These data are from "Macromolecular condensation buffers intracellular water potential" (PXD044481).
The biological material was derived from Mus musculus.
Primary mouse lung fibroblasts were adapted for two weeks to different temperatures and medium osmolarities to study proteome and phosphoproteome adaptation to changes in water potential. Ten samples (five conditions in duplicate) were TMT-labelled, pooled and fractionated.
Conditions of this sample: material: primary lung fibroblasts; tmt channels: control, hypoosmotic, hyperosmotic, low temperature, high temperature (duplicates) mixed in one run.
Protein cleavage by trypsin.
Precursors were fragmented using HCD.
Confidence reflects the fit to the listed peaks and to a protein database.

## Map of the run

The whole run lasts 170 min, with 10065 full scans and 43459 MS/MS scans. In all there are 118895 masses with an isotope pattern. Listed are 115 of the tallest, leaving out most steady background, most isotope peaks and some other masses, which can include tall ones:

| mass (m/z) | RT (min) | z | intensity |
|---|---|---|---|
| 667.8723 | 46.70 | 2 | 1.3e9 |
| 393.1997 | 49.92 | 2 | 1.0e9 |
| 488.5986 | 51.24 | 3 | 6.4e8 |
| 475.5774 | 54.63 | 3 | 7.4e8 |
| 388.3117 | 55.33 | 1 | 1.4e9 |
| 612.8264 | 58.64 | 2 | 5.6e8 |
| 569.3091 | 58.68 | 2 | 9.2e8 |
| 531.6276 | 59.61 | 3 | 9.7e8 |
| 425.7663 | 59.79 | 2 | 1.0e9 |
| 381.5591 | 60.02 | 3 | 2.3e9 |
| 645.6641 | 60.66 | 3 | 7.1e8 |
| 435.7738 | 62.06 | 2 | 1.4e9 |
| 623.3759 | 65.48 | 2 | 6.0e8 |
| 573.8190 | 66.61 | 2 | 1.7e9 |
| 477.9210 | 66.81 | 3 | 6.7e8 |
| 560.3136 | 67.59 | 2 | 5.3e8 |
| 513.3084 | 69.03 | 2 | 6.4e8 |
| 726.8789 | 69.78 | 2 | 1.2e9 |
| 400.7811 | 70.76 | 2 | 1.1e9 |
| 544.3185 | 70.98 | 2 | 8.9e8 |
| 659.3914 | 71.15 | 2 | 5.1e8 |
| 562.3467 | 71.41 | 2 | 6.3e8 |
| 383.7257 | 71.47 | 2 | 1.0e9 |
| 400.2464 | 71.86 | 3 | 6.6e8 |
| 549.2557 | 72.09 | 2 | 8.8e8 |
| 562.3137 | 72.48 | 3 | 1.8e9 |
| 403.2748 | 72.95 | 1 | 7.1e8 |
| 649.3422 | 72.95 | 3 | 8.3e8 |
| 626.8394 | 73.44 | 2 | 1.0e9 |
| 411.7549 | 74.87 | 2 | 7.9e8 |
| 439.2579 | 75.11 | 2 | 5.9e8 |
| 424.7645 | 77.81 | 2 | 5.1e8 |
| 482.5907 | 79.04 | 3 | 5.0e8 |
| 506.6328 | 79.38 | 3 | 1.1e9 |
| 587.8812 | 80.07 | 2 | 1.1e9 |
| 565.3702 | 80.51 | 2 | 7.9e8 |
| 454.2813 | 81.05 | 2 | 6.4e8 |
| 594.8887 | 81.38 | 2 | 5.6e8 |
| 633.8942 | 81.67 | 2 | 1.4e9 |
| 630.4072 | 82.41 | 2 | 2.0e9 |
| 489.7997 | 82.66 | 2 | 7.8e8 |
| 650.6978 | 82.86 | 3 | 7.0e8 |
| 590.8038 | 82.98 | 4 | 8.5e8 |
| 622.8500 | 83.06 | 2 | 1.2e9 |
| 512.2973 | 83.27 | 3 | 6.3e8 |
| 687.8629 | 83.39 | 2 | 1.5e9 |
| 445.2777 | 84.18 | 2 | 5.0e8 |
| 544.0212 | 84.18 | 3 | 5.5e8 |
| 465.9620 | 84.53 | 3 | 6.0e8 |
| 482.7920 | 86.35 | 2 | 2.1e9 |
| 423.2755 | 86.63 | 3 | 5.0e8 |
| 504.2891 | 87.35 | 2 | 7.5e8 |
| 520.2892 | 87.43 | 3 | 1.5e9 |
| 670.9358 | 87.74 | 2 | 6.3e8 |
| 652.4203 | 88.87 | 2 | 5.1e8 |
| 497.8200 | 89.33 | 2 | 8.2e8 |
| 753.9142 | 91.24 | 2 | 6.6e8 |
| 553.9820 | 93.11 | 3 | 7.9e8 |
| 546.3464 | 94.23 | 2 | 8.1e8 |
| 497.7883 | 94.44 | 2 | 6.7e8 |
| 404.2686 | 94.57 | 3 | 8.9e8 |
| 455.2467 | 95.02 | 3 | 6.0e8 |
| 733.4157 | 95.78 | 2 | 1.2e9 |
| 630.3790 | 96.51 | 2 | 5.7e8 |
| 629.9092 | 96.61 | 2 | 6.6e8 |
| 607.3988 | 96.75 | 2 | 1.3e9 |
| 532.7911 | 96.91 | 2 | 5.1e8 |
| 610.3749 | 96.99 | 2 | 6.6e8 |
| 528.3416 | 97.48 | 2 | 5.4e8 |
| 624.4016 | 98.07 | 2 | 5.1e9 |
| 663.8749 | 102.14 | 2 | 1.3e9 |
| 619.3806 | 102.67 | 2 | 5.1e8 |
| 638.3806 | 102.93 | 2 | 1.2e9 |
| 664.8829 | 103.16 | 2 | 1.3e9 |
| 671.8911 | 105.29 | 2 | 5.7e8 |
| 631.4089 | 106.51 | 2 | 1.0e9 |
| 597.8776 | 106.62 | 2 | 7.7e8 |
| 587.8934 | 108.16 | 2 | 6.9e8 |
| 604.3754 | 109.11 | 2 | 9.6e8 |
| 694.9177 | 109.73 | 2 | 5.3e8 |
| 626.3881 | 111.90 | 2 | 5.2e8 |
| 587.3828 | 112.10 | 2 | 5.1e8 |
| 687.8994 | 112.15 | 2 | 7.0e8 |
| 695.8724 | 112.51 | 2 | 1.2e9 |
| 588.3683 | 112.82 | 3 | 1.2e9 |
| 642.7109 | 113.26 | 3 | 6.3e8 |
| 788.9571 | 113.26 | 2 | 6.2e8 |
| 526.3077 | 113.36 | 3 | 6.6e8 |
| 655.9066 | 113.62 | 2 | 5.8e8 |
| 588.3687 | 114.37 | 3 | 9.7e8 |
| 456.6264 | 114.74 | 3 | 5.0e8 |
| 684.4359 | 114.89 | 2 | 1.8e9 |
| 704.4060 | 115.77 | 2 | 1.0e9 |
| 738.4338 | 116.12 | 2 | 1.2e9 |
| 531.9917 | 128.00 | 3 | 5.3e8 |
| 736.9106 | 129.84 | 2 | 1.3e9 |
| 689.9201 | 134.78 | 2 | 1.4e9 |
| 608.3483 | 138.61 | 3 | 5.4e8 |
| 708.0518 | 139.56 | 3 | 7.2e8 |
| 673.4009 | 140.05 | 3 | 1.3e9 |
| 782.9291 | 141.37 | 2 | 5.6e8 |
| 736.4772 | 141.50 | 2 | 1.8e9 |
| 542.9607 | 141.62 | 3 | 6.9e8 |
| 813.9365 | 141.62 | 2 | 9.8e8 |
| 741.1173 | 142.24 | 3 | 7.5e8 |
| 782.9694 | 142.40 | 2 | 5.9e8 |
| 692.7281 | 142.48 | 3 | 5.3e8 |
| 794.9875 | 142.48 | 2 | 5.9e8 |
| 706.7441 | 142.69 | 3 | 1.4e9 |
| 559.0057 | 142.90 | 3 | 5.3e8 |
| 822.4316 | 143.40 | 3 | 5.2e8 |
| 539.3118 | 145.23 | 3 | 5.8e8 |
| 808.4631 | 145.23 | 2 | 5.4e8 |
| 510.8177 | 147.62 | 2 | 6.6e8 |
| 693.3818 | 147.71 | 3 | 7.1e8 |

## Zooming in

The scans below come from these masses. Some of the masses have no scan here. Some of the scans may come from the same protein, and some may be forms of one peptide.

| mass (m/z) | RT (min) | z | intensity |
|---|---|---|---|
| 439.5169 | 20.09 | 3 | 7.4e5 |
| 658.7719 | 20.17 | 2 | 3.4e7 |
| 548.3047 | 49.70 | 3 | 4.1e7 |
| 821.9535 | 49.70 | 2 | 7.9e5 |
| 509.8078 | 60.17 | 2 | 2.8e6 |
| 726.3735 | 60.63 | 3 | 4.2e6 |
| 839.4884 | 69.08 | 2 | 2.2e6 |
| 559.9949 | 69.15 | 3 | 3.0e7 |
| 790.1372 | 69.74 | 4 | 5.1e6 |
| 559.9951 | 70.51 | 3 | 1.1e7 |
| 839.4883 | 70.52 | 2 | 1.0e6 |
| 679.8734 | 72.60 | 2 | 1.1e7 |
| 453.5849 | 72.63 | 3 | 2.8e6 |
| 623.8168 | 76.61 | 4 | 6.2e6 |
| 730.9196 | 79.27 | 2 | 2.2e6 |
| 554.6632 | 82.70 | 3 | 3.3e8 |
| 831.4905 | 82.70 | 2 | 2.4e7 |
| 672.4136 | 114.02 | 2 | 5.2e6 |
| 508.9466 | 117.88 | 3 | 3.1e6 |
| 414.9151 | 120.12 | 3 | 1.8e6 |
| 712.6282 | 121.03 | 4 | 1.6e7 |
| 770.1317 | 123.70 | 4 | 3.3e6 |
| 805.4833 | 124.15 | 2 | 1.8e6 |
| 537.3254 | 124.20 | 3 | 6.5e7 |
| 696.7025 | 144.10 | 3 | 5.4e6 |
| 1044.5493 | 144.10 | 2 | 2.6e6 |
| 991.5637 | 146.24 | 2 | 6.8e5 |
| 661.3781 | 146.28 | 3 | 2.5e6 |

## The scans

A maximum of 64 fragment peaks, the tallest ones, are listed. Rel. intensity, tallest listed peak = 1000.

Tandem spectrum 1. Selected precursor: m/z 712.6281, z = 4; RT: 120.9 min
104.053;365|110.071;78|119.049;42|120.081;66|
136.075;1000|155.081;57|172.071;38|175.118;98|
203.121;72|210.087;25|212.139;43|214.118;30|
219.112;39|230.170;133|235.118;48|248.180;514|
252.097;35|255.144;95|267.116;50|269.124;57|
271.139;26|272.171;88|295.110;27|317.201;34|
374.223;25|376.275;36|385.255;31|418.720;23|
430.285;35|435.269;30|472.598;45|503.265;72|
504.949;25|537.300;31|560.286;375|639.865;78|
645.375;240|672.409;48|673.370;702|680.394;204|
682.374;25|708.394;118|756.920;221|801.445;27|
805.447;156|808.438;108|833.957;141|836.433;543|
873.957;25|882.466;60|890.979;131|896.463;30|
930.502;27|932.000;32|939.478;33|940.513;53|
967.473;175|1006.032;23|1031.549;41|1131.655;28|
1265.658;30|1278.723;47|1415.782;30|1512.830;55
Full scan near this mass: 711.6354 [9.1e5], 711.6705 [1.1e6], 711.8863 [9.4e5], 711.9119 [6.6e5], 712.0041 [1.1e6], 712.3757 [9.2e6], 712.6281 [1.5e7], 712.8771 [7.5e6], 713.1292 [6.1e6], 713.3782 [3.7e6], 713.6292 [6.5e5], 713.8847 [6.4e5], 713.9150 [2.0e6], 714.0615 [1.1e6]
Candidates, best first: unassigned

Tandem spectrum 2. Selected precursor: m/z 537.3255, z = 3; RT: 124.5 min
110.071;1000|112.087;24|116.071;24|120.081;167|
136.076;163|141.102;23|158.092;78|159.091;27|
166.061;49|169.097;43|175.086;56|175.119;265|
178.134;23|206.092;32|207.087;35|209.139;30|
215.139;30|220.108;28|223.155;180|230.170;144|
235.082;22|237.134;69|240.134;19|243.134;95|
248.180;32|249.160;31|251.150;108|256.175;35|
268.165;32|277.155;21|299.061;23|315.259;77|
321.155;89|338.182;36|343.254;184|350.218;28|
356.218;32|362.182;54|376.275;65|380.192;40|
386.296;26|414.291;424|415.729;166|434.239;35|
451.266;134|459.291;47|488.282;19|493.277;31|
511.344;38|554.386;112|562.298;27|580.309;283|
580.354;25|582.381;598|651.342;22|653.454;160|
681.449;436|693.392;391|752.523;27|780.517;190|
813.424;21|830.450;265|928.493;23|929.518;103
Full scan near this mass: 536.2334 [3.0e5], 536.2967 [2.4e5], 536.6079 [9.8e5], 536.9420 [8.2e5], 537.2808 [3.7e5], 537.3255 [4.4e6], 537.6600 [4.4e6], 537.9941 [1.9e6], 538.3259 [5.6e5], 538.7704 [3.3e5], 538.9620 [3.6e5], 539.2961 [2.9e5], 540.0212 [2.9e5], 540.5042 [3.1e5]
Candidates, best first:
1. (+229.16)-IAPAVVHIELYR (confidence 99%)
Source protein: Serine protease HTRA1 (Htra1, Q9R118)
Fragment matches:
110.071  H immonium
582.381  b4
681.449  b5
414.291  b2
693.392  y5
580.309  y4
830.450  y6
175.119  y1
780.517  b6
343.254  b1
223.155  int. HI-CO
415.729  y6++
136.076  Y immonium
653.454  a5
230.170  intact tag
451.266  y3
554.386  a4
251.150  int. HI
929.518  y7
243.134  int. IE
321.155  y2-NH3
158.092  y1-NH3
315.259  a1
237.134  int. VH
362.182  int. HIE-H2O
459.291  b7++
169.097  int. AP
380.192  int. HIE
511.344  b3
338.182  y2
434.239  y3-NH3
356.218  int. IEL
268.165  int. PAV
249.160  int. LY-CO
493.277  int. HIEL
209.139  int. VH-CO
215.139  int. IE-CO
350.218  int. VHI
562.298  y4-H2O
752.523  a6
386.296  a2
580.354  b9++
112.087  R-NH3 immonium
141.102  int. AP-CO
813.424  y6-NH3
277.155  int. LY
240.134  int. APA

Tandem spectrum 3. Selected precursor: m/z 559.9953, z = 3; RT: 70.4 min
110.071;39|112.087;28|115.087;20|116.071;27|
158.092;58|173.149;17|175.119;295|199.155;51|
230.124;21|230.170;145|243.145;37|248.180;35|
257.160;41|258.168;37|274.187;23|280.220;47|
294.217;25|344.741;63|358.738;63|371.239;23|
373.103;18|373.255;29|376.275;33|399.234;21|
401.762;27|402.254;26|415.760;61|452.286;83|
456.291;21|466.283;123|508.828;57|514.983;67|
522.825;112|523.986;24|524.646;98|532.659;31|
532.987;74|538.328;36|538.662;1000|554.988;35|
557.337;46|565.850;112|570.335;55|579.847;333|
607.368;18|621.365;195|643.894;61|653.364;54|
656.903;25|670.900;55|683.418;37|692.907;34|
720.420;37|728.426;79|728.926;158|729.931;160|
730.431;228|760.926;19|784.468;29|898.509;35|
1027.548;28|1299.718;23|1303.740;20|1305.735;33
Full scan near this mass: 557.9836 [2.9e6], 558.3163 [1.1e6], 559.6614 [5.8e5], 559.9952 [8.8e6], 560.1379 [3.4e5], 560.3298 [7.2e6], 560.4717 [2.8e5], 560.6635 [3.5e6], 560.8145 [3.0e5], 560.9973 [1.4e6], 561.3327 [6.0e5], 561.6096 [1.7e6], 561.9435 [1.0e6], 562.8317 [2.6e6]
Candidates, best first:
1. (+229.16)-K(+229.16)ENTLNM(+15.99)VVR (confidence 99%)
Source protein: Serine protease HTRA1 (Htra1, Q9R118)
Fragment matches:
538.662  p-CH4SO+++
579.847  b6++
175.119  y1
230.170  intact tag
466.283  b4++
522.825  b5++
358.738  b2++
415.760  b3++
158.092  y1-NH3
570.335  y5-CH4SO
653.364  b7++
257.160  y2-NH3
683.418  y6-CH4SO
898.509  y8-CH4SO
784.468  y7-CH4SO
373.255  y3
112.087  R-NH3 immonium
1027.548  y9-CH4SO
294.217  b1++
274.187  y2
456.291  y4-CH4SO

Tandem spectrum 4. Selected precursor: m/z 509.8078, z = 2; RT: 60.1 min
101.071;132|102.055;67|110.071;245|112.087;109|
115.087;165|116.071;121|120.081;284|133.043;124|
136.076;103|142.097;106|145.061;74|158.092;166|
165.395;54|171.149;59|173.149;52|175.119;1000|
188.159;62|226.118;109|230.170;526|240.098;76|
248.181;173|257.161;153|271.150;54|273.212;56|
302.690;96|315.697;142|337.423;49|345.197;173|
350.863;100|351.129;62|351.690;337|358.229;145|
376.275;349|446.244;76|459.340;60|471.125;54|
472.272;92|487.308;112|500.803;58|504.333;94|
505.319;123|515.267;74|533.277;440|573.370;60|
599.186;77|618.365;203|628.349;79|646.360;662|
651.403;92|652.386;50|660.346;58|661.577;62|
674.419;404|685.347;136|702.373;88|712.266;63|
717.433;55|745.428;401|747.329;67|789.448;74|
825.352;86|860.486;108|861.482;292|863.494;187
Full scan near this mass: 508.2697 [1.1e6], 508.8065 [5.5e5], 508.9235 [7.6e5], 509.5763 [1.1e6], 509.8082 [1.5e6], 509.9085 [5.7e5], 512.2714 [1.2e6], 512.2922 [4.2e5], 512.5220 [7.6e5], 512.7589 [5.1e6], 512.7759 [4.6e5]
Candidates, best first:
1. (+229.16)-TDVTVVR (confidence 55%)
2. (+229.16)-DTVTVVR (confidence 25%)
Two adjacent residues could be the other way round.
Source protein: Mitogen-activated protein kinase kinase kinase 5 (Map3k5, O35099), if the peptide is right
Fragment matches for the leading candidate:
175.119  y1
646.360  b4
230.170  intact tag
745.428  b5
618.365  a4
158.092  y1-NH3
257.161  y2-NH3
112.087  R-NH3 immonium
628.349  b4-H2O
446.244  b2
573.370  y5
500.803  p-H2O++
717.433  a5

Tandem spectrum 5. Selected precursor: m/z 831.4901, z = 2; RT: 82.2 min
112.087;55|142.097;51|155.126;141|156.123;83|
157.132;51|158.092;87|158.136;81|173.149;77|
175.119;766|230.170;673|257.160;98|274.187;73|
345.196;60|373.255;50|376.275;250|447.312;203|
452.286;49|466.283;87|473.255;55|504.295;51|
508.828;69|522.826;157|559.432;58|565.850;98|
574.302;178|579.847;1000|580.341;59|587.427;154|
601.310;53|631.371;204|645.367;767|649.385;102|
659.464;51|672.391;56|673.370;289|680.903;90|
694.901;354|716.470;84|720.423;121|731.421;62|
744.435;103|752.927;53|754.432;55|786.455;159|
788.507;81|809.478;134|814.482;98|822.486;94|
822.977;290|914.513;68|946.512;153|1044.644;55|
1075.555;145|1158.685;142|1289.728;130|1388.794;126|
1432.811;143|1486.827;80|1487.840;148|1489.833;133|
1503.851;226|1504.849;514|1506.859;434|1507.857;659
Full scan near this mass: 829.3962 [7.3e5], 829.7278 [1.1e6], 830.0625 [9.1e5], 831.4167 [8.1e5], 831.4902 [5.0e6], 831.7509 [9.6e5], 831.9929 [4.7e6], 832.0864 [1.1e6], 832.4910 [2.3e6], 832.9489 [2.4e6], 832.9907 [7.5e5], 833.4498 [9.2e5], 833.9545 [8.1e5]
Against scan 3, this peptide measures about 16.00 Da lighter. Recurring here: that scan's b5++, b6++, y1, y2 and y3. Moved by the same mass, divided by the ion's charge: that scan's b7++ to 645.367.
Candidates, best first:
1. (+229.16)-K(+229.16)ENTLNMVVR (confidence 99%)
Source protein: Serine protease HTRA1 (Htra1, Q9R118)
Fragment matches:
579.847  b6++
645.367  b7++
175.119  y1
230.170  intact tag
694.901  b8++
822.977  p-NH3++
522.826  b5++
587.427  b1
946.512  y8
1075.555  y9
1158.685  b6
1289.728  b7
1388.794  b8
744.435  b9++
257.160  y2-NH3
822.486  p-H2O++
158.092  y1-NH3
716.470  b2
274.187  y2
731.421  y6
559.432  a1
1044.644  b5
112.087  R-NH3 immonium
601.310  y5-NH3
504.295  y4
373.255  y3

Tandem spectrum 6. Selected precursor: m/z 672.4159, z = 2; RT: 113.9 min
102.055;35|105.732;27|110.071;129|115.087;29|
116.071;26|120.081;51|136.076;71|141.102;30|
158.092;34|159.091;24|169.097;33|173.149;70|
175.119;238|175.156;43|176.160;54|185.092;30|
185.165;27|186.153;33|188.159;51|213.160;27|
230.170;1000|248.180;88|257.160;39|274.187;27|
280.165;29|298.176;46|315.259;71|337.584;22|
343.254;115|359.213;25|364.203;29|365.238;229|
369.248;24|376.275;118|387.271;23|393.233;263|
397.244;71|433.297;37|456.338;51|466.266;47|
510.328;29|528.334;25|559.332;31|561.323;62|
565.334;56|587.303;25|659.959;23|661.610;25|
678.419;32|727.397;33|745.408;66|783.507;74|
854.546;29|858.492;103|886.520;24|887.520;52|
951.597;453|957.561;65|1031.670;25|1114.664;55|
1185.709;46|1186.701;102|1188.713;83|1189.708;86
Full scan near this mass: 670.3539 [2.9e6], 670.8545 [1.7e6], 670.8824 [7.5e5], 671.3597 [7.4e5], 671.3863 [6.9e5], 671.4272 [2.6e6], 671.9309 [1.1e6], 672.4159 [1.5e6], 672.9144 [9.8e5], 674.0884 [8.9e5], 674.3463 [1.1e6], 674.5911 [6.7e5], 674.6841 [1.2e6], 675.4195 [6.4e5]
Candidates, best first:
1. (+229.16)-YPAPSLVIVR (confidence 99%)
Source protein: Transmembrane protein 59 (Tmem59, Q9QY73)
Fragment matches:
230.170  intact tag
951.597  y9
393.233  b1
175.119  y1
365.238  a1
858.492  b6
783.507  y7
397.244  int. PSLV
136.076  Y immonium
745.408  b5
957.561  b7
561.323  b3
565.334  int. PAPSLV
466.266  int. PAPSL
298.176  int. PSL
257.160  y2-NH3
158.092  y1-NH3
727.397  b5-H2O
510.328  int. PSLVI
280.165  int. PSL-H2O
854.546  y8
274.187  y2
387.271  y3

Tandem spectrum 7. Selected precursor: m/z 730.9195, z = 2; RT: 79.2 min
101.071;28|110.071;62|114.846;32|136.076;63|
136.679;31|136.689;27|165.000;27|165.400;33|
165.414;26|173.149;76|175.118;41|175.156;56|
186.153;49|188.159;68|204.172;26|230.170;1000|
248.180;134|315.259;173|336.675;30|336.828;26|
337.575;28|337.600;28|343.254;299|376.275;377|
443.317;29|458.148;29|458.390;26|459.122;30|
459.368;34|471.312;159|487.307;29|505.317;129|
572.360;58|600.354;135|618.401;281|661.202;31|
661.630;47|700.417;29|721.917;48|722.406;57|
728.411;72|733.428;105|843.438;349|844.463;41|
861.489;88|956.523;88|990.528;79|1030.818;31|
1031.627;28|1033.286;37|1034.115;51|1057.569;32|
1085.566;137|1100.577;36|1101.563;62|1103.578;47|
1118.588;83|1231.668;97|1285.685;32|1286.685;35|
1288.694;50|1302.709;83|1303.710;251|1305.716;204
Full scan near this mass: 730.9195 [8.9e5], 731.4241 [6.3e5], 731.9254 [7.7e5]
Candidates, best first:
1. (+229.16)-LQEQDLEK(+229.16) (confidence 99%)
Source protein: HAUS augmin-like complex subunit 4 (Haus4, Q8BFT2) (or a close relative)
Fragment matches:
230.170  intact tag
376.275  y1
843.438  b5
343.254  b1
618.401  y3
315.259  a1
471.312  b2
1085.566  b7
600.354  b3
505.317  y2
733.428  y4
956.523  b6
861.489  y5
1118.588  y7
990.528  y6
728.411  b4
1101.563  y7-NH3
572.360  a3
722.406  p-NH3++
721.917  p-H2O++
844.463  y5-NH3
1100.577  y7-H2O
1057.569  a7
487.307  y2-H2O
443.317  a2
700.417  a4
101.071  Q immonium

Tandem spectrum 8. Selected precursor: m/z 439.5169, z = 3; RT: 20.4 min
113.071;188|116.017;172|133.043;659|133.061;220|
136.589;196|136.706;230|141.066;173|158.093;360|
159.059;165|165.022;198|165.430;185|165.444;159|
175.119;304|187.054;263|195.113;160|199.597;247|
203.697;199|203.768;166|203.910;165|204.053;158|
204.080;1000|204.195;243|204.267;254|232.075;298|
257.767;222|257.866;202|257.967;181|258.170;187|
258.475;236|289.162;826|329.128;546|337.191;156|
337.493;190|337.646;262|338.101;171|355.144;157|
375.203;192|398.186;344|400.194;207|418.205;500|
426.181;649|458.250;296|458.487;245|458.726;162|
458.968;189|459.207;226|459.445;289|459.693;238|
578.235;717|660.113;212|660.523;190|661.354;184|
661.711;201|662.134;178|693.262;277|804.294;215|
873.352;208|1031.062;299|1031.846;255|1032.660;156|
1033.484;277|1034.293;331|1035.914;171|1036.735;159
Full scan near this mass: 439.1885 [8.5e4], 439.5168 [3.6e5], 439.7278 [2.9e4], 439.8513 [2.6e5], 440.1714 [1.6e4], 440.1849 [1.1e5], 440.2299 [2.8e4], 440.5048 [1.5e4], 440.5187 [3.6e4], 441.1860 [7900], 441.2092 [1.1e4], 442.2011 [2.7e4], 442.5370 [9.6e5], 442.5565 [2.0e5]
Candidates, best first:
1. C(+57.02)APPPTDC(+57.02)EGGR (confidence 99%)
Source protein: Serine protease HTRA1 (Htra1, Q9R118)
Fragment matches:
204.080  a2
289.162  y3
578.235  y5
133.043  a1
426.181  b4
329.128  b3
418.205  y4
158.093  y1-NH3
398.186  a4
175.119  y1
232.075  b2
693.262  y6
873.352  y8-H2O
400.194  y4-H2O

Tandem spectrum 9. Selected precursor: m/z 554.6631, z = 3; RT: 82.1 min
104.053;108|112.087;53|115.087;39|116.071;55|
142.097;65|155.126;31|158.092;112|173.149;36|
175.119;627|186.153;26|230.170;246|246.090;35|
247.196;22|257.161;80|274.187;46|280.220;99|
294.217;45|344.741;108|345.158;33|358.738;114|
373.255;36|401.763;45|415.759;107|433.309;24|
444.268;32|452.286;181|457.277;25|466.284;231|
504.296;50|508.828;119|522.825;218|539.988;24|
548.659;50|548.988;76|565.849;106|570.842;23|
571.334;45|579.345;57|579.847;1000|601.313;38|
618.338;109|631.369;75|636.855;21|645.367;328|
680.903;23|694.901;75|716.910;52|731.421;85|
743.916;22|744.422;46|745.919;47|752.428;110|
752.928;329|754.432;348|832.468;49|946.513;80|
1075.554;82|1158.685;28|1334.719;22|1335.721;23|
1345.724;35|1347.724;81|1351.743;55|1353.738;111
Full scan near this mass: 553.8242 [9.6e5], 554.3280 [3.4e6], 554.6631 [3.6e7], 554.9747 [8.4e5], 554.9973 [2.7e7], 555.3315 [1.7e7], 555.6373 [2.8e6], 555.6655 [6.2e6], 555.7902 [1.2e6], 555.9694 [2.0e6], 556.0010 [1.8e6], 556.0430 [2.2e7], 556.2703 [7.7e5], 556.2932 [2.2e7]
Same neutral mass as scan 5, at another charge and at about the same time. The peaks in common include scan 5's b8++, y1, y2, y3, y4, y6, y8 and y9.
Candidates, best first:
1. (+229.16)-K(+229.16)ENTLNMVVR (confidence 99%)
Source protein: Serine protease HTRA1 (Htra1, Q9R118)
Fragment matches:
579.847  b6++
175.119  y1
645.367  b7++
230.170  intact tag
466.284  b4++
522.825  b5++
358.738  b2++
158.092  y1-NH3
618.338  y5
104.053  M immonium
415.759  b3++
731.421  y6
1075.554  y9
257.161  y2-NH3
946.513  y8
548.988  p-NH3+++
694.901  b8++
112.087  R-NH3 immonium
548.659  p-H2O+++
504.296  y4
832.468  y7
274.187  y2
294.217  b1++
571.334  b6-NH3++
601.313  y5-NH3
373.255  y3
246.090  int. NM
345.158  int. NMV
1158.685  b6
457.277  b4-H2O++
570.842  b6-H2O++
636.855  b7-NH3++

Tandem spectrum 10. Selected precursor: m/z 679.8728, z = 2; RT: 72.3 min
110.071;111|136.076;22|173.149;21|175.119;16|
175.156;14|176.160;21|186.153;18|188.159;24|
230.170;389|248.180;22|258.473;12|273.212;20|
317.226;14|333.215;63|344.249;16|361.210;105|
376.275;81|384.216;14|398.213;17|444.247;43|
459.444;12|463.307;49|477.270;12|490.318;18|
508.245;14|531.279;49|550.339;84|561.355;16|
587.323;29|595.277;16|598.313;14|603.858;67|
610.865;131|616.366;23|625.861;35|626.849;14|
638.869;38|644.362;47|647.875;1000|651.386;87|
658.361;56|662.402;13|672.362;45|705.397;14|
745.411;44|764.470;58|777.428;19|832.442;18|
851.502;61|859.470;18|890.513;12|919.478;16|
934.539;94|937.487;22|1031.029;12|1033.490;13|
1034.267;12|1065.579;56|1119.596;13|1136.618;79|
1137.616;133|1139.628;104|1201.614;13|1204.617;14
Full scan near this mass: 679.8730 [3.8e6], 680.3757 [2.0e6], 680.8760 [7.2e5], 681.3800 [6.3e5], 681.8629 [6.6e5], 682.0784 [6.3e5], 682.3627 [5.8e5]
Candidates, best first:
1. (+229.16)-MM(+15.99)SLTSSK(+229.16) (confidence 95%)
Source protein: Serine protease HTRA1 (Htra1, Q9R118)
Fragment matches:
647.875  p-CH4SO++
230.170  intact tag
361.210  b1
934.539  y7-CH4SO
651.386  y4
550.339  y3
376.275  y1
333.215  a1
851.502  y6
764.470  y5
531.279  b3-CH4SO
463.307  y2
644.362  b4-CH4SO
745.411  b5-CH4SO
444.247  b2-CH4SO
832.442  b6-CH4SO
919.478  b7-CH4SO
595.277  b3
508.245  b2

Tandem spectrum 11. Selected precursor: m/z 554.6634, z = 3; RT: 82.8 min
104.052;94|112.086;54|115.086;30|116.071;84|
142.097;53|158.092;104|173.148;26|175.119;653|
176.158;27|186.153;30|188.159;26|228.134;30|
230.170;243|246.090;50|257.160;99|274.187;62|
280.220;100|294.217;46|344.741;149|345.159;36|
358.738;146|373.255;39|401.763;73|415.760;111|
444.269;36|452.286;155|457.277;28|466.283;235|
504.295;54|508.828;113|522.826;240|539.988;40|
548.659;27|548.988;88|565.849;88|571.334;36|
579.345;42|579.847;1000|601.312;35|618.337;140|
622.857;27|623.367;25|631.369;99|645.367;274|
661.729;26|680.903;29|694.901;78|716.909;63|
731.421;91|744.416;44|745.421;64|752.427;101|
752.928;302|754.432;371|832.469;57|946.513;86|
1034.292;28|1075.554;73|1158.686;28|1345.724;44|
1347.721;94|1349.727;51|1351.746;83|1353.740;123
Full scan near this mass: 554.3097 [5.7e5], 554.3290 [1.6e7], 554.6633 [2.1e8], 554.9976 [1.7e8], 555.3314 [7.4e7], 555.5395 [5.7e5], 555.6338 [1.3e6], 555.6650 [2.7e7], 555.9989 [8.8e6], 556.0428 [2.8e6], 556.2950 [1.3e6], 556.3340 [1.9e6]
The same precursor as scan 9. Shared peaks include that scan's y2, y3, y4, y5, y6, y7, y8 and y9.
Candidates, best first:
1. (+229.16)-K(+229.16)ENTLNMVVR (confidence 99%)
Source protein: Serine protease HTRA1 (Htra1, Q9R118)
Fragment matches:
579.847  b6++
175.119  y1
645.367  b7++
230.170  intact tag
522.826  b5++
466.283  b4++
358.738  b2++
618.337  y5
415.760  b3++
158.092  y1-NH3
257.160  y2-NH3
104.052  M immonium
731.421  y6
548.988  p-NH3+++
946.513  y8
694.901  b8++
1075.554  y9
274.187  y2
832.469  y7
504.295  y4
112.086  R-NH3 immonium
246.090  int. NM
294.217  b1++
373.255  y3
345.159  int. NMV
571.334  b6-NH3++
601.312  y5-NH3
228.134  int. LN
457.277  b4-H2O++
1158.686  b6
548.659  p-H2O+++

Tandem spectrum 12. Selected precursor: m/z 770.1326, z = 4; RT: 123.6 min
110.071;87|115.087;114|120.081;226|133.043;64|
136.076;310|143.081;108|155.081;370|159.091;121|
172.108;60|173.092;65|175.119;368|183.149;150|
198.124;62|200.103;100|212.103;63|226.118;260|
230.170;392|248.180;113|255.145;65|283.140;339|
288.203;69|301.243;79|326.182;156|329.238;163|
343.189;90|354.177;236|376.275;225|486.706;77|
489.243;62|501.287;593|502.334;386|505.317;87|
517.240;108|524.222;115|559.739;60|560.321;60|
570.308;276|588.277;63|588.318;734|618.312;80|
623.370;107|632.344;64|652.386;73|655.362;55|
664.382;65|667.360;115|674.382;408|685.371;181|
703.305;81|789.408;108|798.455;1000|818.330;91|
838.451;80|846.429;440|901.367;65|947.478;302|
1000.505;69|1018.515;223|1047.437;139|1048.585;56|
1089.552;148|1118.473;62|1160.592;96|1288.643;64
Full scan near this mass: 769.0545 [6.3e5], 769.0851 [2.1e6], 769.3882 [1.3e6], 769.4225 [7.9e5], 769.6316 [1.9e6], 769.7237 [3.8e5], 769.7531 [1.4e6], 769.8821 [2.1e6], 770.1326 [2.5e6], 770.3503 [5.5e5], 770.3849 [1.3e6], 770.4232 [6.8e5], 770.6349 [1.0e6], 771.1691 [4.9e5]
Candidates, best first:
1. (+229.16)-VGDSPIPGAGAYADDTAGAAAATGDGDTLLR via the M+2 peak (confidence 99%)
Source protein: N(4)-(beta-N-acetylglucosaminyl)-L-asparaginase (Aga, Q64191)
Fragment matches:
798.455  b6
588.318  b4
501.287  b3
846.429  y8
674.382  y6
230.170  intact tag
502.334  y4
155.081  int. PG
175.119  y1
283.140  int. PGAG
136.076  Y immonium
947.478  y9
570.308  b4-H2O
226.118  int. PGA
354.177  int. PGAGA
1018.515  y10
685.371  b5
329.238  b1
1089.552  y11
667.360  b5-H2O
115.087  int. AA-CO
143.081  int. AA
517.240  int. PGAGAY
789.408  y7
200.103  int. AGA
1160.592  y12
301.243  a1
288.203  y2
1000.505  y10-H2O
173.092  int. TA
1288.643  y14
560.321  a4

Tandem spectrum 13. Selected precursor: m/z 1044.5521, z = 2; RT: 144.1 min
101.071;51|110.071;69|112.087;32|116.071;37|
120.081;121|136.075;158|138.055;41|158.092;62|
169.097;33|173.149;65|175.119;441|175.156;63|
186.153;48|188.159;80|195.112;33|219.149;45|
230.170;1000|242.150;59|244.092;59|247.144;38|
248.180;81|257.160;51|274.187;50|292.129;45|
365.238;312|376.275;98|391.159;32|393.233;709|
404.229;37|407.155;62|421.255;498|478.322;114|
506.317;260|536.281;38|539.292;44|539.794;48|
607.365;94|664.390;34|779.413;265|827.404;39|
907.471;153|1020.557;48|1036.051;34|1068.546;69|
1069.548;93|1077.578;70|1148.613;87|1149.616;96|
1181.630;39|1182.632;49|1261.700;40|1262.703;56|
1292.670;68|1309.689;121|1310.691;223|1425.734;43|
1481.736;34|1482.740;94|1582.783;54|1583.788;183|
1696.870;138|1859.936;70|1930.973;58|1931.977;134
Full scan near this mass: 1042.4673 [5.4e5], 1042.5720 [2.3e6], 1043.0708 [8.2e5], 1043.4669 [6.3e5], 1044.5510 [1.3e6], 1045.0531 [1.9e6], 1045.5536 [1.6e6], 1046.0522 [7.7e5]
Candidates, best first:
1. (+229.16)-YITGDQLGALYQDFVR (confidence 99%)
Source protein: Gamma-enolase (Eno2, P17183)
Fragment matches:
230.170  intact tag
393.233  b1
421.255  y3
175.119  y1
365.238  a1
779.413  b5
506.317  b2
136.075  Y immonium
907.471  b6
1309.689  y11
120.081  F immonium
478.322  a2
1149.616  b9 iso1
607.365  b3
1148.613  b9
1077.578  b8
1068.546  y9
1292.670  y11-NH3
407.155  int. YQD
158.092  y1-NH3
244.092  int. DQ
242.150  int. QL
1262.703  b10 iso1
1582.783  y14
257.160  y2-NH3
101.071  Q immonium
274.187  y2
1182.632  y10 iso1
1020.557  b7
292.129  int. YQ
219.149  int. FV-CO
1261.700  b10
827.404  y6
1181.630  y10
536.281  y4
247.144  int. FV
404.229  y3-NH3
664.390  b4
1481.736  y13
112.087  R-NH3 immonium
391.159  int. QDF

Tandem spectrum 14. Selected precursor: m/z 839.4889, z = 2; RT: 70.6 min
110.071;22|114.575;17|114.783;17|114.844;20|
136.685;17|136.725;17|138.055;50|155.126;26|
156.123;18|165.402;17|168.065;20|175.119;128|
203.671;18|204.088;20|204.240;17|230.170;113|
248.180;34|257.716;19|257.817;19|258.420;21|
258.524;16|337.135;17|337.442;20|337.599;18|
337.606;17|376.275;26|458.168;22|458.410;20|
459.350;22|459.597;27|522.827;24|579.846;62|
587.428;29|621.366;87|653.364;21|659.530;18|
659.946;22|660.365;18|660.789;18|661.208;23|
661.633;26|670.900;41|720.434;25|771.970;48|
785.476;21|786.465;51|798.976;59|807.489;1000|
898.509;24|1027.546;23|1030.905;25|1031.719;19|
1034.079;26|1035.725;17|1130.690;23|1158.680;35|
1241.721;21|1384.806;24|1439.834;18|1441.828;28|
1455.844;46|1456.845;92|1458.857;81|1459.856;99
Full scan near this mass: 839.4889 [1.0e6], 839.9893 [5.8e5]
Same neutral mass as scan 3, at another charge and at about the same time. Recurring here: that scan's b5++, b6++, b7++ and y1.
Candidates, best first:
1. (+229.16)-K(+229.16)ENTLNM(+15.99)VVR (confidence 90%)
Source protein: Serine protease HTRA1 (Htra1, Q9R118)
Fragment matches:
807.489  p-CH4SO++
175.119  y1
230.170  intact tag
579.846  b6++
1158.680  b6
587.428  b1
898.509  y8-CH4SO
522.827  b5++
1130.690  a6
1027.546  y9-CH4SO
653.364  b7++
1241.721  b7-CH4SO

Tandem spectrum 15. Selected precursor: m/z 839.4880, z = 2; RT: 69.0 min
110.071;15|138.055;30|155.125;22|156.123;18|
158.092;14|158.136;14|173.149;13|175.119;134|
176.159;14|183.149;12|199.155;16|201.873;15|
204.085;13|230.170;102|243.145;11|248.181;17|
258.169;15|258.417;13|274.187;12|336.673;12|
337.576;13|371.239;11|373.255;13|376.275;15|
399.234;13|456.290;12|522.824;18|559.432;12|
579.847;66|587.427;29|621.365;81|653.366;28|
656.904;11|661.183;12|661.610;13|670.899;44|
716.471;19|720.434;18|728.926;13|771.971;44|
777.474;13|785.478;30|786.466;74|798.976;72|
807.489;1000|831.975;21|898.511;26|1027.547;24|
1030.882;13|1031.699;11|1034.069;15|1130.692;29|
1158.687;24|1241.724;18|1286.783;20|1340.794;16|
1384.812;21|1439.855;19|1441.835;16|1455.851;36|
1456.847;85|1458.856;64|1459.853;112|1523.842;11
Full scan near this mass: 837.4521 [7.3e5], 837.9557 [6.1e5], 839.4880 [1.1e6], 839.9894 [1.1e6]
Same precursor as scan 14, but 2 min earlier. Shared peaks include scan 14's b1, b5++, b6, b6++, b7++ and y1.
Candidates, best first:
1. (+229.16)-K(+229.16)ENTLNM(+15.99)VVR (confidence 90%)
Source protein: Serine protease HTRA1 (Htra1, Q9R118)
Fragment matches:
807.489  p-CH4SO++
175.119  y1
230.170  intact tag
579.847  b6++
1130.692  a6
587.427  b1
653.366  b7++
898.511  y8-CH4SO
1027.547  y9-CH4SO
1158.687  b6
1439.855  b9-CH4SO
716.471  b2
1241.724  b7-CH4SO
522.824  b5++
1340.794  b8-CH4SO
158.092  y1-NH3
373.255  y3
456.290  y4-CH4SO
559.432  a1
274.187  y2

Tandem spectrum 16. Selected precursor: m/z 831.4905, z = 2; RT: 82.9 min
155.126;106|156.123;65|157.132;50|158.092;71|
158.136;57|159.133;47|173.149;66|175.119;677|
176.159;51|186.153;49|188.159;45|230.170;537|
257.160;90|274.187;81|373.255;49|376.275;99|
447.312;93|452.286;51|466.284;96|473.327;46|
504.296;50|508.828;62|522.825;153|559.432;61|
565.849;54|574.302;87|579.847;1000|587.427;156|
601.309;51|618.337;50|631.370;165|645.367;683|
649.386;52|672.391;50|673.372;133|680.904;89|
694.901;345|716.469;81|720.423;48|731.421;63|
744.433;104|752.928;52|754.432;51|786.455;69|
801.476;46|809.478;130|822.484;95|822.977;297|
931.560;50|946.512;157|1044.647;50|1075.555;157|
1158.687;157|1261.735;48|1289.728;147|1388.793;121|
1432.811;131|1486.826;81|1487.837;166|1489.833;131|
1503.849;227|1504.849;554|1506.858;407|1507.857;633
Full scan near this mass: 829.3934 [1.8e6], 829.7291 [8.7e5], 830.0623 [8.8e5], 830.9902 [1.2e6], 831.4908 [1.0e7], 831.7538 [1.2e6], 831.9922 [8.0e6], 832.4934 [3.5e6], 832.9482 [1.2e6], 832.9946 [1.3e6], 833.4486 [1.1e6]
The same precursor as scan 5. Shared peaks include that scan's b9++, y1, y2, y3, y4, y6, y8 and y9.
Candidates, best first:
1. (+229.16)-K(+229.16)ENTLNMVVR (confidence 99%)
Source protein: Serine protease HTRA1 (Htra1, Q9R118)
Fragment matches:
579.847  b6++
645.367  b7++
175.119  y1
230.170  intact tag
694.901  b8++
822.977  p-NH3++
1075.555  y9
946.512  y8
1158.687  b6
587.427  b1
522.825  b5++
1289.728  b7
1388.793  b8
744.433  b9++
822.484  p-H2O++
257.160  y2-NH3
716.469  b2
274.187  y2
158.092  y1-NH3
731.421  y6
559.432  a1
601.309  y5-NH3
931.560  b4
618.337  y5
1044.647  b5
504.296  y4
373.255  y3
1261.735  a7

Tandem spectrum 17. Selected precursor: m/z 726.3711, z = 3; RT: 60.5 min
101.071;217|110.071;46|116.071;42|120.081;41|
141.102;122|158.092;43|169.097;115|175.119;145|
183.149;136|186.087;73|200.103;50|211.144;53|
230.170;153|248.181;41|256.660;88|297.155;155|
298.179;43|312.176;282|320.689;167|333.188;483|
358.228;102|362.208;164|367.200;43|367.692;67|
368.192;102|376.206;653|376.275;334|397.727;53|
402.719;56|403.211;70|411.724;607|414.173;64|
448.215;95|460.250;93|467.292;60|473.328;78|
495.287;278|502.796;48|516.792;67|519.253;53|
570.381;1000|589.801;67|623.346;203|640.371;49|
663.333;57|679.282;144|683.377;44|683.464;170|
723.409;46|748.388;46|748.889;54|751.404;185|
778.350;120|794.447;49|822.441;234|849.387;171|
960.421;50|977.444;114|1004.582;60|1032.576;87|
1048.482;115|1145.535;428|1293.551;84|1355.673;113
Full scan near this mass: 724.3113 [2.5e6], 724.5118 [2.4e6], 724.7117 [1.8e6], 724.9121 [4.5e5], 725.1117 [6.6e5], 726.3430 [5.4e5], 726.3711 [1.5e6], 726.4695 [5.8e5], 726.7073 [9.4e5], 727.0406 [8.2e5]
Candidates, best first:
1. (+229.16)-QHQQAPLPAQAVC(+57.02)ADGTR (confidence 99%)
Source protein: Piezo-type mechanosensitive ion channel component 1 (Piezo1, E2JF22)
Fragment matches:
376.206  b4++
411.724  b5++
333.188  y3
1145.535  y11
312.176  b3++
495.287  b2
822.441  b5
101.071  Q immonium
623.346  b3
751.404  b4
849.387  y8
297.155  int. QAP
230.170  intact tag
175.119  y1
679.282  y6
183.149  int. PL-CO
141.102  int. AP-CO
778.350  y7
1048.482  y10
169.097  int. AP
977.444  y9
1355.673  y13
368.192  int. PAQA
358.228  b1
448.215  y4
460.250  b6++
1032.576  b7
403.211  b5-NH3++
367.692  b4-NH3++
516.792  b7++
467.292  a2
1004.582  a7
402.719  b5-H2O++
519.253  y5
211.144  int. PL
960.421  y9-NH3
200.103  int. QA
794.447  a5
723.409  a4
110.071  H immonium
367.200  b4-H2O++
158.092  y1-NH3

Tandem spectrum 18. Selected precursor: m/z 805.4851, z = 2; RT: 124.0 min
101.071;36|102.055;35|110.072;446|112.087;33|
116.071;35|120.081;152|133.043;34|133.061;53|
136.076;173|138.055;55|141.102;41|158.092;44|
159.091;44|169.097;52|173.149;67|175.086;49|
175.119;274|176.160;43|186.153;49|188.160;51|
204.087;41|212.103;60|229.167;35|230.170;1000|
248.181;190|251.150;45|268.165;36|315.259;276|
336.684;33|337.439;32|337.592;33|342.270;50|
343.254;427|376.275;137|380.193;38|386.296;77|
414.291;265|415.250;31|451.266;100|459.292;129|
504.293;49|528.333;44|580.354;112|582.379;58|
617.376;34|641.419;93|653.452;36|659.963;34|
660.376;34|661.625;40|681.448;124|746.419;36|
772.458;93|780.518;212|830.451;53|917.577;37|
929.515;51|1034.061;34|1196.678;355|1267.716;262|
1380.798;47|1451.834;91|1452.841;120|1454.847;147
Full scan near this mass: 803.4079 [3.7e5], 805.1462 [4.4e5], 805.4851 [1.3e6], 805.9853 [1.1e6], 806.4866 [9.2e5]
The same neutral mass as scan 2, at another charge. The peaks in common include scan 2's b5, b6, b7++, b9++, y1, y3, y6 and y7.
Candidates, best first:
1. (+229.16)-IAPAVVHIELYR (confidence 99%)
Source protein: Serine protease HTRA1 (Htra1, Q9R118)
Fragment matches:
230.170  intact tag
110.072  H immonium
343.254  b1
1196.678  y10
315.259  a1
175.119  y1
414.291  b2
1267.716  y11
780.518  b6
136.076  Y immonium
459.292  b7++
681.448  b5
580.354  b9++
451.266  y3
386.296  a2
582.379  b4
830.451  y6
169.097  int. AP
929.515  y7
504.293  int. PAVVH
251.150  int. HI
158.092  y1-NH3
141.102  int. AP-CO
380.193  int. HIE
917.577  b7
268.165  int. PAV
653.452  a5
102.055  E immonium
617.376  int. PAVVHI
112.087  R-NH3 immonium

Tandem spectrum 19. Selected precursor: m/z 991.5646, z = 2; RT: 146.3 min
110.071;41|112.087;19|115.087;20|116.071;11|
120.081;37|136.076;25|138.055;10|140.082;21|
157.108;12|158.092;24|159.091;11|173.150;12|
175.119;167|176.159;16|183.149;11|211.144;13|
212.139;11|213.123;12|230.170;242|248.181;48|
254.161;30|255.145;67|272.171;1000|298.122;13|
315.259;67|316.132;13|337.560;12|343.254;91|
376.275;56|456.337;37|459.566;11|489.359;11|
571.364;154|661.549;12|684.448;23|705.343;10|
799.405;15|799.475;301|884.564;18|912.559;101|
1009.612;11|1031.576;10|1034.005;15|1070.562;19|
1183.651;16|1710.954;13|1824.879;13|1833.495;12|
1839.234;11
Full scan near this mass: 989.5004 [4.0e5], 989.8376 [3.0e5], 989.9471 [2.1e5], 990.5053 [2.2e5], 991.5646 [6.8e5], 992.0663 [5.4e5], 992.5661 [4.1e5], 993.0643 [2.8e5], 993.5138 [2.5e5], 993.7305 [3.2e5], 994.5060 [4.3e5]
Candidates, best first:
1. (+229.16)-ILDIDIPMSVGVIDPR (confidence 99%)
Source protein: Alpha-globin transcription factor CP2 (Tfcp2, Q9ERA0)
Fragment matches:
272.171  y2
799.475  b5
230.170  intact tag
175.119  y1
571.364  b3
912.559  b6
343.254  b1
255.145  y2-NH3
315.259  a1
456.337  b2
254.161  y2-H2O
158.092  y1-NH3
684.448  b4
1070.562  y10
112.087  R-NH3 immonium
884.564  a6
1183.651  y11
316.132  int. PMS
298.122  int. PMS-H2O
1710.954  b14
211.144  int. IP
157.108  y1-H2O
183.149  int. IP-CO
1009.612  b7

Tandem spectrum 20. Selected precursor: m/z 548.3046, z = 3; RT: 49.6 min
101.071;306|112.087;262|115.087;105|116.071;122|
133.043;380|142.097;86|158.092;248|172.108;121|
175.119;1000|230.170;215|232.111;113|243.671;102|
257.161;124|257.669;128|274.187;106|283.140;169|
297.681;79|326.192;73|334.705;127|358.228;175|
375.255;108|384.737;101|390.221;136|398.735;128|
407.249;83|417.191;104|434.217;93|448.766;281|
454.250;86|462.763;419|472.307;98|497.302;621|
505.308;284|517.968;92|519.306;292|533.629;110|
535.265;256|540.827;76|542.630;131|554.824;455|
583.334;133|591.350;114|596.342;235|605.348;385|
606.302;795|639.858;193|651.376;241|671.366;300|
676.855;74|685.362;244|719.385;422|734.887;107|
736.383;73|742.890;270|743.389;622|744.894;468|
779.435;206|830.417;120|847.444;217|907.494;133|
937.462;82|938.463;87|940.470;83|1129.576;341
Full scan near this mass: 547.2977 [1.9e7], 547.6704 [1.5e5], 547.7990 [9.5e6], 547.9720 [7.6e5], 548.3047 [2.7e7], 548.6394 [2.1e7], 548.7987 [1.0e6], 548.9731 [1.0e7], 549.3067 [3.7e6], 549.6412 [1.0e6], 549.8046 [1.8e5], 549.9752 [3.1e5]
Candidates, best first:
1. (+229.16)-QRPGQQIATC(+57.02)VR (confidence 99%)
Source protein: Cold shock domain-containing protein E1 (Csde1, Q91W50)
Fragment matches:
175.119  y1
606.302  y5
497.302  b2-NH3
554.824  b8++
719.385  y6
462.763  b6++
605.348  b9++
133.043  C(cam) immonium
1129.576  y10
101.071  Q immonium
519.306  b7++
112.087  R-NH3 immonium
535.265  y4
158.092  y1-NH3
685.362  b10++
651.376  b4-NH3
596.342  b9-H2O++
847.444  y7
230.170  intact tag
779.435  b5-NH3
358.228  b1
283.140  int. PGQ
390.221  b5-NH3++
907.494  b6-NH3
542.630  p-NH3+++
398.735  b5++
257.669  b2++
334.705  b4++
257.161  y2-NH3
830.417  y7-NH3
274.187  y2
417.191  y3-NH3
434.217  y3
454.250  b6-NH3++
297.681  b3-NH3++
676.855  b10-NH3++
326.192  b4-NH3++

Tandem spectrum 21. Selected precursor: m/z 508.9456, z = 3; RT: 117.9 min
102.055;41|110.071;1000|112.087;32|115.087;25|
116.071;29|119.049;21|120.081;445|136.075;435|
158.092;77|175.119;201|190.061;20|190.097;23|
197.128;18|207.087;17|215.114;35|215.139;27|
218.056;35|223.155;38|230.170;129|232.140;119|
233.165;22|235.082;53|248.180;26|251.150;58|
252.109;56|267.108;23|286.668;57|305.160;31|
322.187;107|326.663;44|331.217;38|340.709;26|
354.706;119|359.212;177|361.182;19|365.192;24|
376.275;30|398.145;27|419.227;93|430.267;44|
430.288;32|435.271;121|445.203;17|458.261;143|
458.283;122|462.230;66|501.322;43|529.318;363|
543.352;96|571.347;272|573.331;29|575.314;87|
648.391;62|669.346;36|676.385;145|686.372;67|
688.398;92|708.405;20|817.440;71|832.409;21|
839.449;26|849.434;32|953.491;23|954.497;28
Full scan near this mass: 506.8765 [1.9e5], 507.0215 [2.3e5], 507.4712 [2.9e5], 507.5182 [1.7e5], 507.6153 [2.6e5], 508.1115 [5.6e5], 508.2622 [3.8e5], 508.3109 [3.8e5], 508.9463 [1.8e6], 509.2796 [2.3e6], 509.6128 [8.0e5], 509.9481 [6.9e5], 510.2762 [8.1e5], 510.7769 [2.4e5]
Candidates, best first:
1. (+229.16)-EVAFYNHLFR (confidence 90%)
Source protein: Cytoplasmic tRNA 2-thiolation protein 2 (Ctu2, Q3U308)
Fragment matches:
110.071  H immonium
120.081  F immonium
136.075  Y immonium
529.318  b3
175.119  y1
359.212  b1
676.385  b4
230.170  intact tag
458.283  b2
435.271  y3
322.187  y2
158.092  y1-NH3
686.372  y5
648.391  a4
251.150  int. HL
286.668  y4++
252.109  int. NH
501.322  a3
102.055  E immonium
331.217  a1
223.155  int. HL-CO
669.346  y5-NH3
849.434  y6
112.087  R-NH3 immonium
430.288  a2
305.160  y2-NH3
954.497  b6 iso1
839.449  b5
365.192  int. NHL
953.491  b6
832.409  y6-NH3

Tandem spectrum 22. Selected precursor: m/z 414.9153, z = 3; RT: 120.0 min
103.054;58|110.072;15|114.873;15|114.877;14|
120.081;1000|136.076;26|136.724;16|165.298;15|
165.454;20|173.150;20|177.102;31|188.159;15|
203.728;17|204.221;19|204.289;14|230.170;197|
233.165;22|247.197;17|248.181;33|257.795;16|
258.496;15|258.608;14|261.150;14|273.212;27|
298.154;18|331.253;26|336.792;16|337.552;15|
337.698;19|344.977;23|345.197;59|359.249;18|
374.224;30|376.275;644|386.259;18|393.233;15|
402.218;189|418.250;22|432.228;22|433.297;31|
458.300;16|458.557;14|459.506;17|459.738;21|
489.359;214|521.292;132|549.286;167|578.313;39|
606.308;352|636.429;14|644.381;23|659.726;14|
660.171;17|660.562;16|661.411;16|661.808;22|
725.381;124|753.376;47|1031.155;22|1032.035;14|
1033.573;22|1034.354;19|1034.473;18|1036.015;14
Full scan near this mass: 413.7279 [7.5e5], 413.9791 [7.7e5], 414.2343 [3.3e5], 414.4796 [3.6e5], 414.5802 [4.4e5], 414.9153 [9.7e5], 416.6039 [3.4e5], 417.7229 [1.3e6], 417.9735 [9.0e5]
Candidates, best first:
1. (+229.16)-DGFGFIK(+229.16) via the M+1 peak (confidence 99%)
Source protein: Cold shock domain-containing protein E1 (Csde1, Q91W50)
Fragment matches:
120.081  F immonium
376.275  y1
606.308  b4
489.359  y2
230.170  intact tag
402.218  b2
549.286  b3
521.292  a3
725.381  a5
345.197  b1
753.376  b5
578.313  a4
374.224  a2
359.249  y1-NH3
636.429  y3

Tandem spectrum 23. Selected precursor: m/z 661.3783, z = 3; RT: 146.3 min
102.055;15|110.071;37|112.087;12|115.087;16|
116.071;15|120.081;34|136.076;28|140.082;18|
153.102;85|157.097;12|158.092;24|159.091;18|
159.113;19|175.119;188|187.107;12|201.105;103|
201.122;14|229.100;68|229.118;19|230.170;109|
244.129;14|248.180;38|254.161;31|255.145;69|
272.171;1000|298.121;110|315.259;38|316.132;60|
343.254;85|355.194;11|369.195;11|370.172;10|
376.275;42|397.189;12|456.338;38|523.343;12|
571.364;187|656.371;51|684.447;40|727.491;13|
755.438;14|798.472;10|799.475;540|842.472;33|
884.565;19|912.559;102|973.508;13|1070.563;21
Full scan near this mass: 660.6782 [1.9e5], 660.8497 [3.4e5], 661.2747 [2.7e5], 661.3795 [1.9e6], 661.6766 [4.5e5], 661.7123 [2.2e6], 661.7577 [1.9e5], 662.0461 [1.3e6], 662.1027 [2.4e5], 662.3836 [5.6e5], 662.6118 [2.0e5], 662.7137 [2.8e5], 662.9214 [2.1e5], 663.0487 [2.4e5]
Same neutral mass as scan 19, at another charge and at about the same time. Recurring here: scan 19's b2, b3, b4, b5, b6, y1, y2 and y10.
Candidates, best first:
1. (+229.16)-ILDIDIPMSVGVIDPR (confidence 99%)
Source protein: Alpha-globin transcription factor CP2 (Tfcp2, Q9ERA0)
Fragment matches:
272.171  y2
799.475  b5
175.119  y1
571.364  b3
298.121  int. PMS-H2O
230.170  intact tag
201.105  int. PM-CO
912.559  b6
343.254  b1
255.145  y2-NH3
229.100  int. PM
316.132  int. PMS
656.371  y6
684.447  b4
456.338  b2
315.259  a1
842.472  y8
254.161  y2-H2O
158.092  y1-NH3
1070.563  y10
884.565  a6
229.118  int. LD
159.113  int. SV-CO
201.122  int. LD-CO
755.438  y7
244.129  int. SVG
973.508  y9
112.087  R-NH3 immonium
157.097  int. VG
187.107  int. SV
370.172  y3-NH3

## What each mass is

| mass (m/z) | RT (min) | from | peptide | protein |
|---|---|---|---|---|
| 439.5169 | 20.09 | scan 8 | C(+57.02)APPPTDC(+57.02)EGGR | Htra1 |
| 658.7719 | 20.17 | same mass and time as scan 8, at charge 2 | C(+57.02)APPPTDC(+57.02)EGGR | Htra1 |
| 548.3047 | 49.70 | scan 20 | (+229.16)-QRPGQQIATC(+57.02)VR | Csde1 |
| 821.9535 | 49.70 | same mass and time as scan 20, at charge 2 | (+229.16)-QRPGQQIATC(+57.02)VR | Csde1 |
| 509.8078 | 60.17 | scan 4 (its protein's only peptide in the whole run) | (+229.16)-TDVTVVR (uncertain) | Map3k5, if the peptide is right (rests on one peptide) |
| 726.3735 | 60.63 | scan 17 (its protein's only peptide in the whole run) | (+229.16)-QHQQAPLPAQAVC(+57.02)ADGTR | Piezo1 (rests on one peptide) |
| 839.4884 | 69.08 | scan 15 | (+229.16)-K(+229.16)ENTLNM(+15.99)VVR | Htra1 |
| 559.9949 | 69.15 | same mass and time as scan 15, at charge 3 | (+229.16)-K(+229.16)ENTLNM(+15.99)VVR | Htra1 |
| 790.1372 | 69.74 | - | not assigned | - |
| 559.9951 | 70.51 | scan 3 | (+229.16)-K(+229.16)ENTLNM(+15.99)VVR | Htra1 |
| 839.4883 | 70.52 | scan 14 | (+229.16)-K(+229.16)ENTLNM(+15.99)VVR | Htra1 |
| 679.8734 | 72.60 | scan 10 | (+229.16)-MM(+15.99)SLTSSK(+229.16) | Htra1 |
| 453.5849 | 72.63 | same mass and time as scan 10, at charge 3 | (+229.16)-MM(+15.99)SLTSSK(+229.16) | Htra1 |
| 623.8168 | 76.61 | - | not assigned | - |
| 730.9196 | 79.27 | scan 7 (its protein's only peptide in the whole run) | (+229.16)-LQEQDLEK(+229.16) | Haus4 (or a close relative) (rests on one peptide) |
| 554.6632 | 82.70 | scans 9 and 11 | (+229.16)-K(+229.16)ENTLNMVVR | Htra1 |
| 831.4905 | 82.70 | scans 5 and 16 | (+229.16)-K(+229.16)ENTLNMVVR | Htra1 |
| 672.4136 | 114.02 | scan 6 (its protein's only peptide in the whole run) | (+229.16)-YPAPSLVIVR | Tmem59 (rests on one peptide) |
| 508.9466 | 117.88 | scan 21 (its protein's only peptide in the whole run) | (+229.16)-EVAFYNHLFR | Ctu2 (rests on one peptide) |
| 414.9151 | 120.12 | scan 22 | (+229.16)-DGFGFIK(+229.16) via the M+1 peak | Csde1 |
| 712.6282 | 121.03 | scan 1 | not assigned | - |
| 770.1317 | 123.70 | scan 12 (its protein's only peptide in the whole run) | (+229.16)-VGDSPIPGAGAYADDTAGAAAATGDGDTLLR via the M+2 peak | Aga (rests on one peptide) |
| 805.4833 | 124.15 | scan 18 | (+229.16)-IAPAVVHIELYR | Htra1 |
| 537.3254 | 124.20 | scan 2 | (+229.16)-IAPAVVHIELYR | Htra1 |
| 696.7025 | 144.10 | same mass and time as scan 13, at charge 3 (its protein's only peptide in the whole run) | (+229.16)-YITGDQLGALYQDFVR | Eno2 (rests on one peptide) |
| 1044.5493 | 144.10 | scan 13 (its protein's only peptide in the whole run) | (+229.16)-YITGDQLGALYQDFVR | Eno2 (rests on one peptide) |
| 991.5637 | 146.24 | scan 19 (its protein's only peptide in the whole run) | (+229.16)-ILDIDIPMSVGVIDPR | Tfcp2 (rests on one peptide) |
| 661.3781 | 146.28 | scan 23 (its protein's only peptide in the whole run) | (+229.16)-ILDIDIPMSVGVIDPR | Tfcp2 (rests on one peptide) |

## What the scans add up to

- Scans 2, 3, 5, 8, 9, 10, 11, 14, 15, 16 and 18: 4 peptides of Serine protease HTRA1 (Htra1, Q9R118). These scans cover residues 46-57, 179-190, 387-394 and 454-463 of its 480 residues.
- Scans 20 and 22: 2 peptides of Cold shock domain-containing protein E1 (Csde1, Q91W50). These scans cover residues 358-364 and 497-508 of its 798 residues.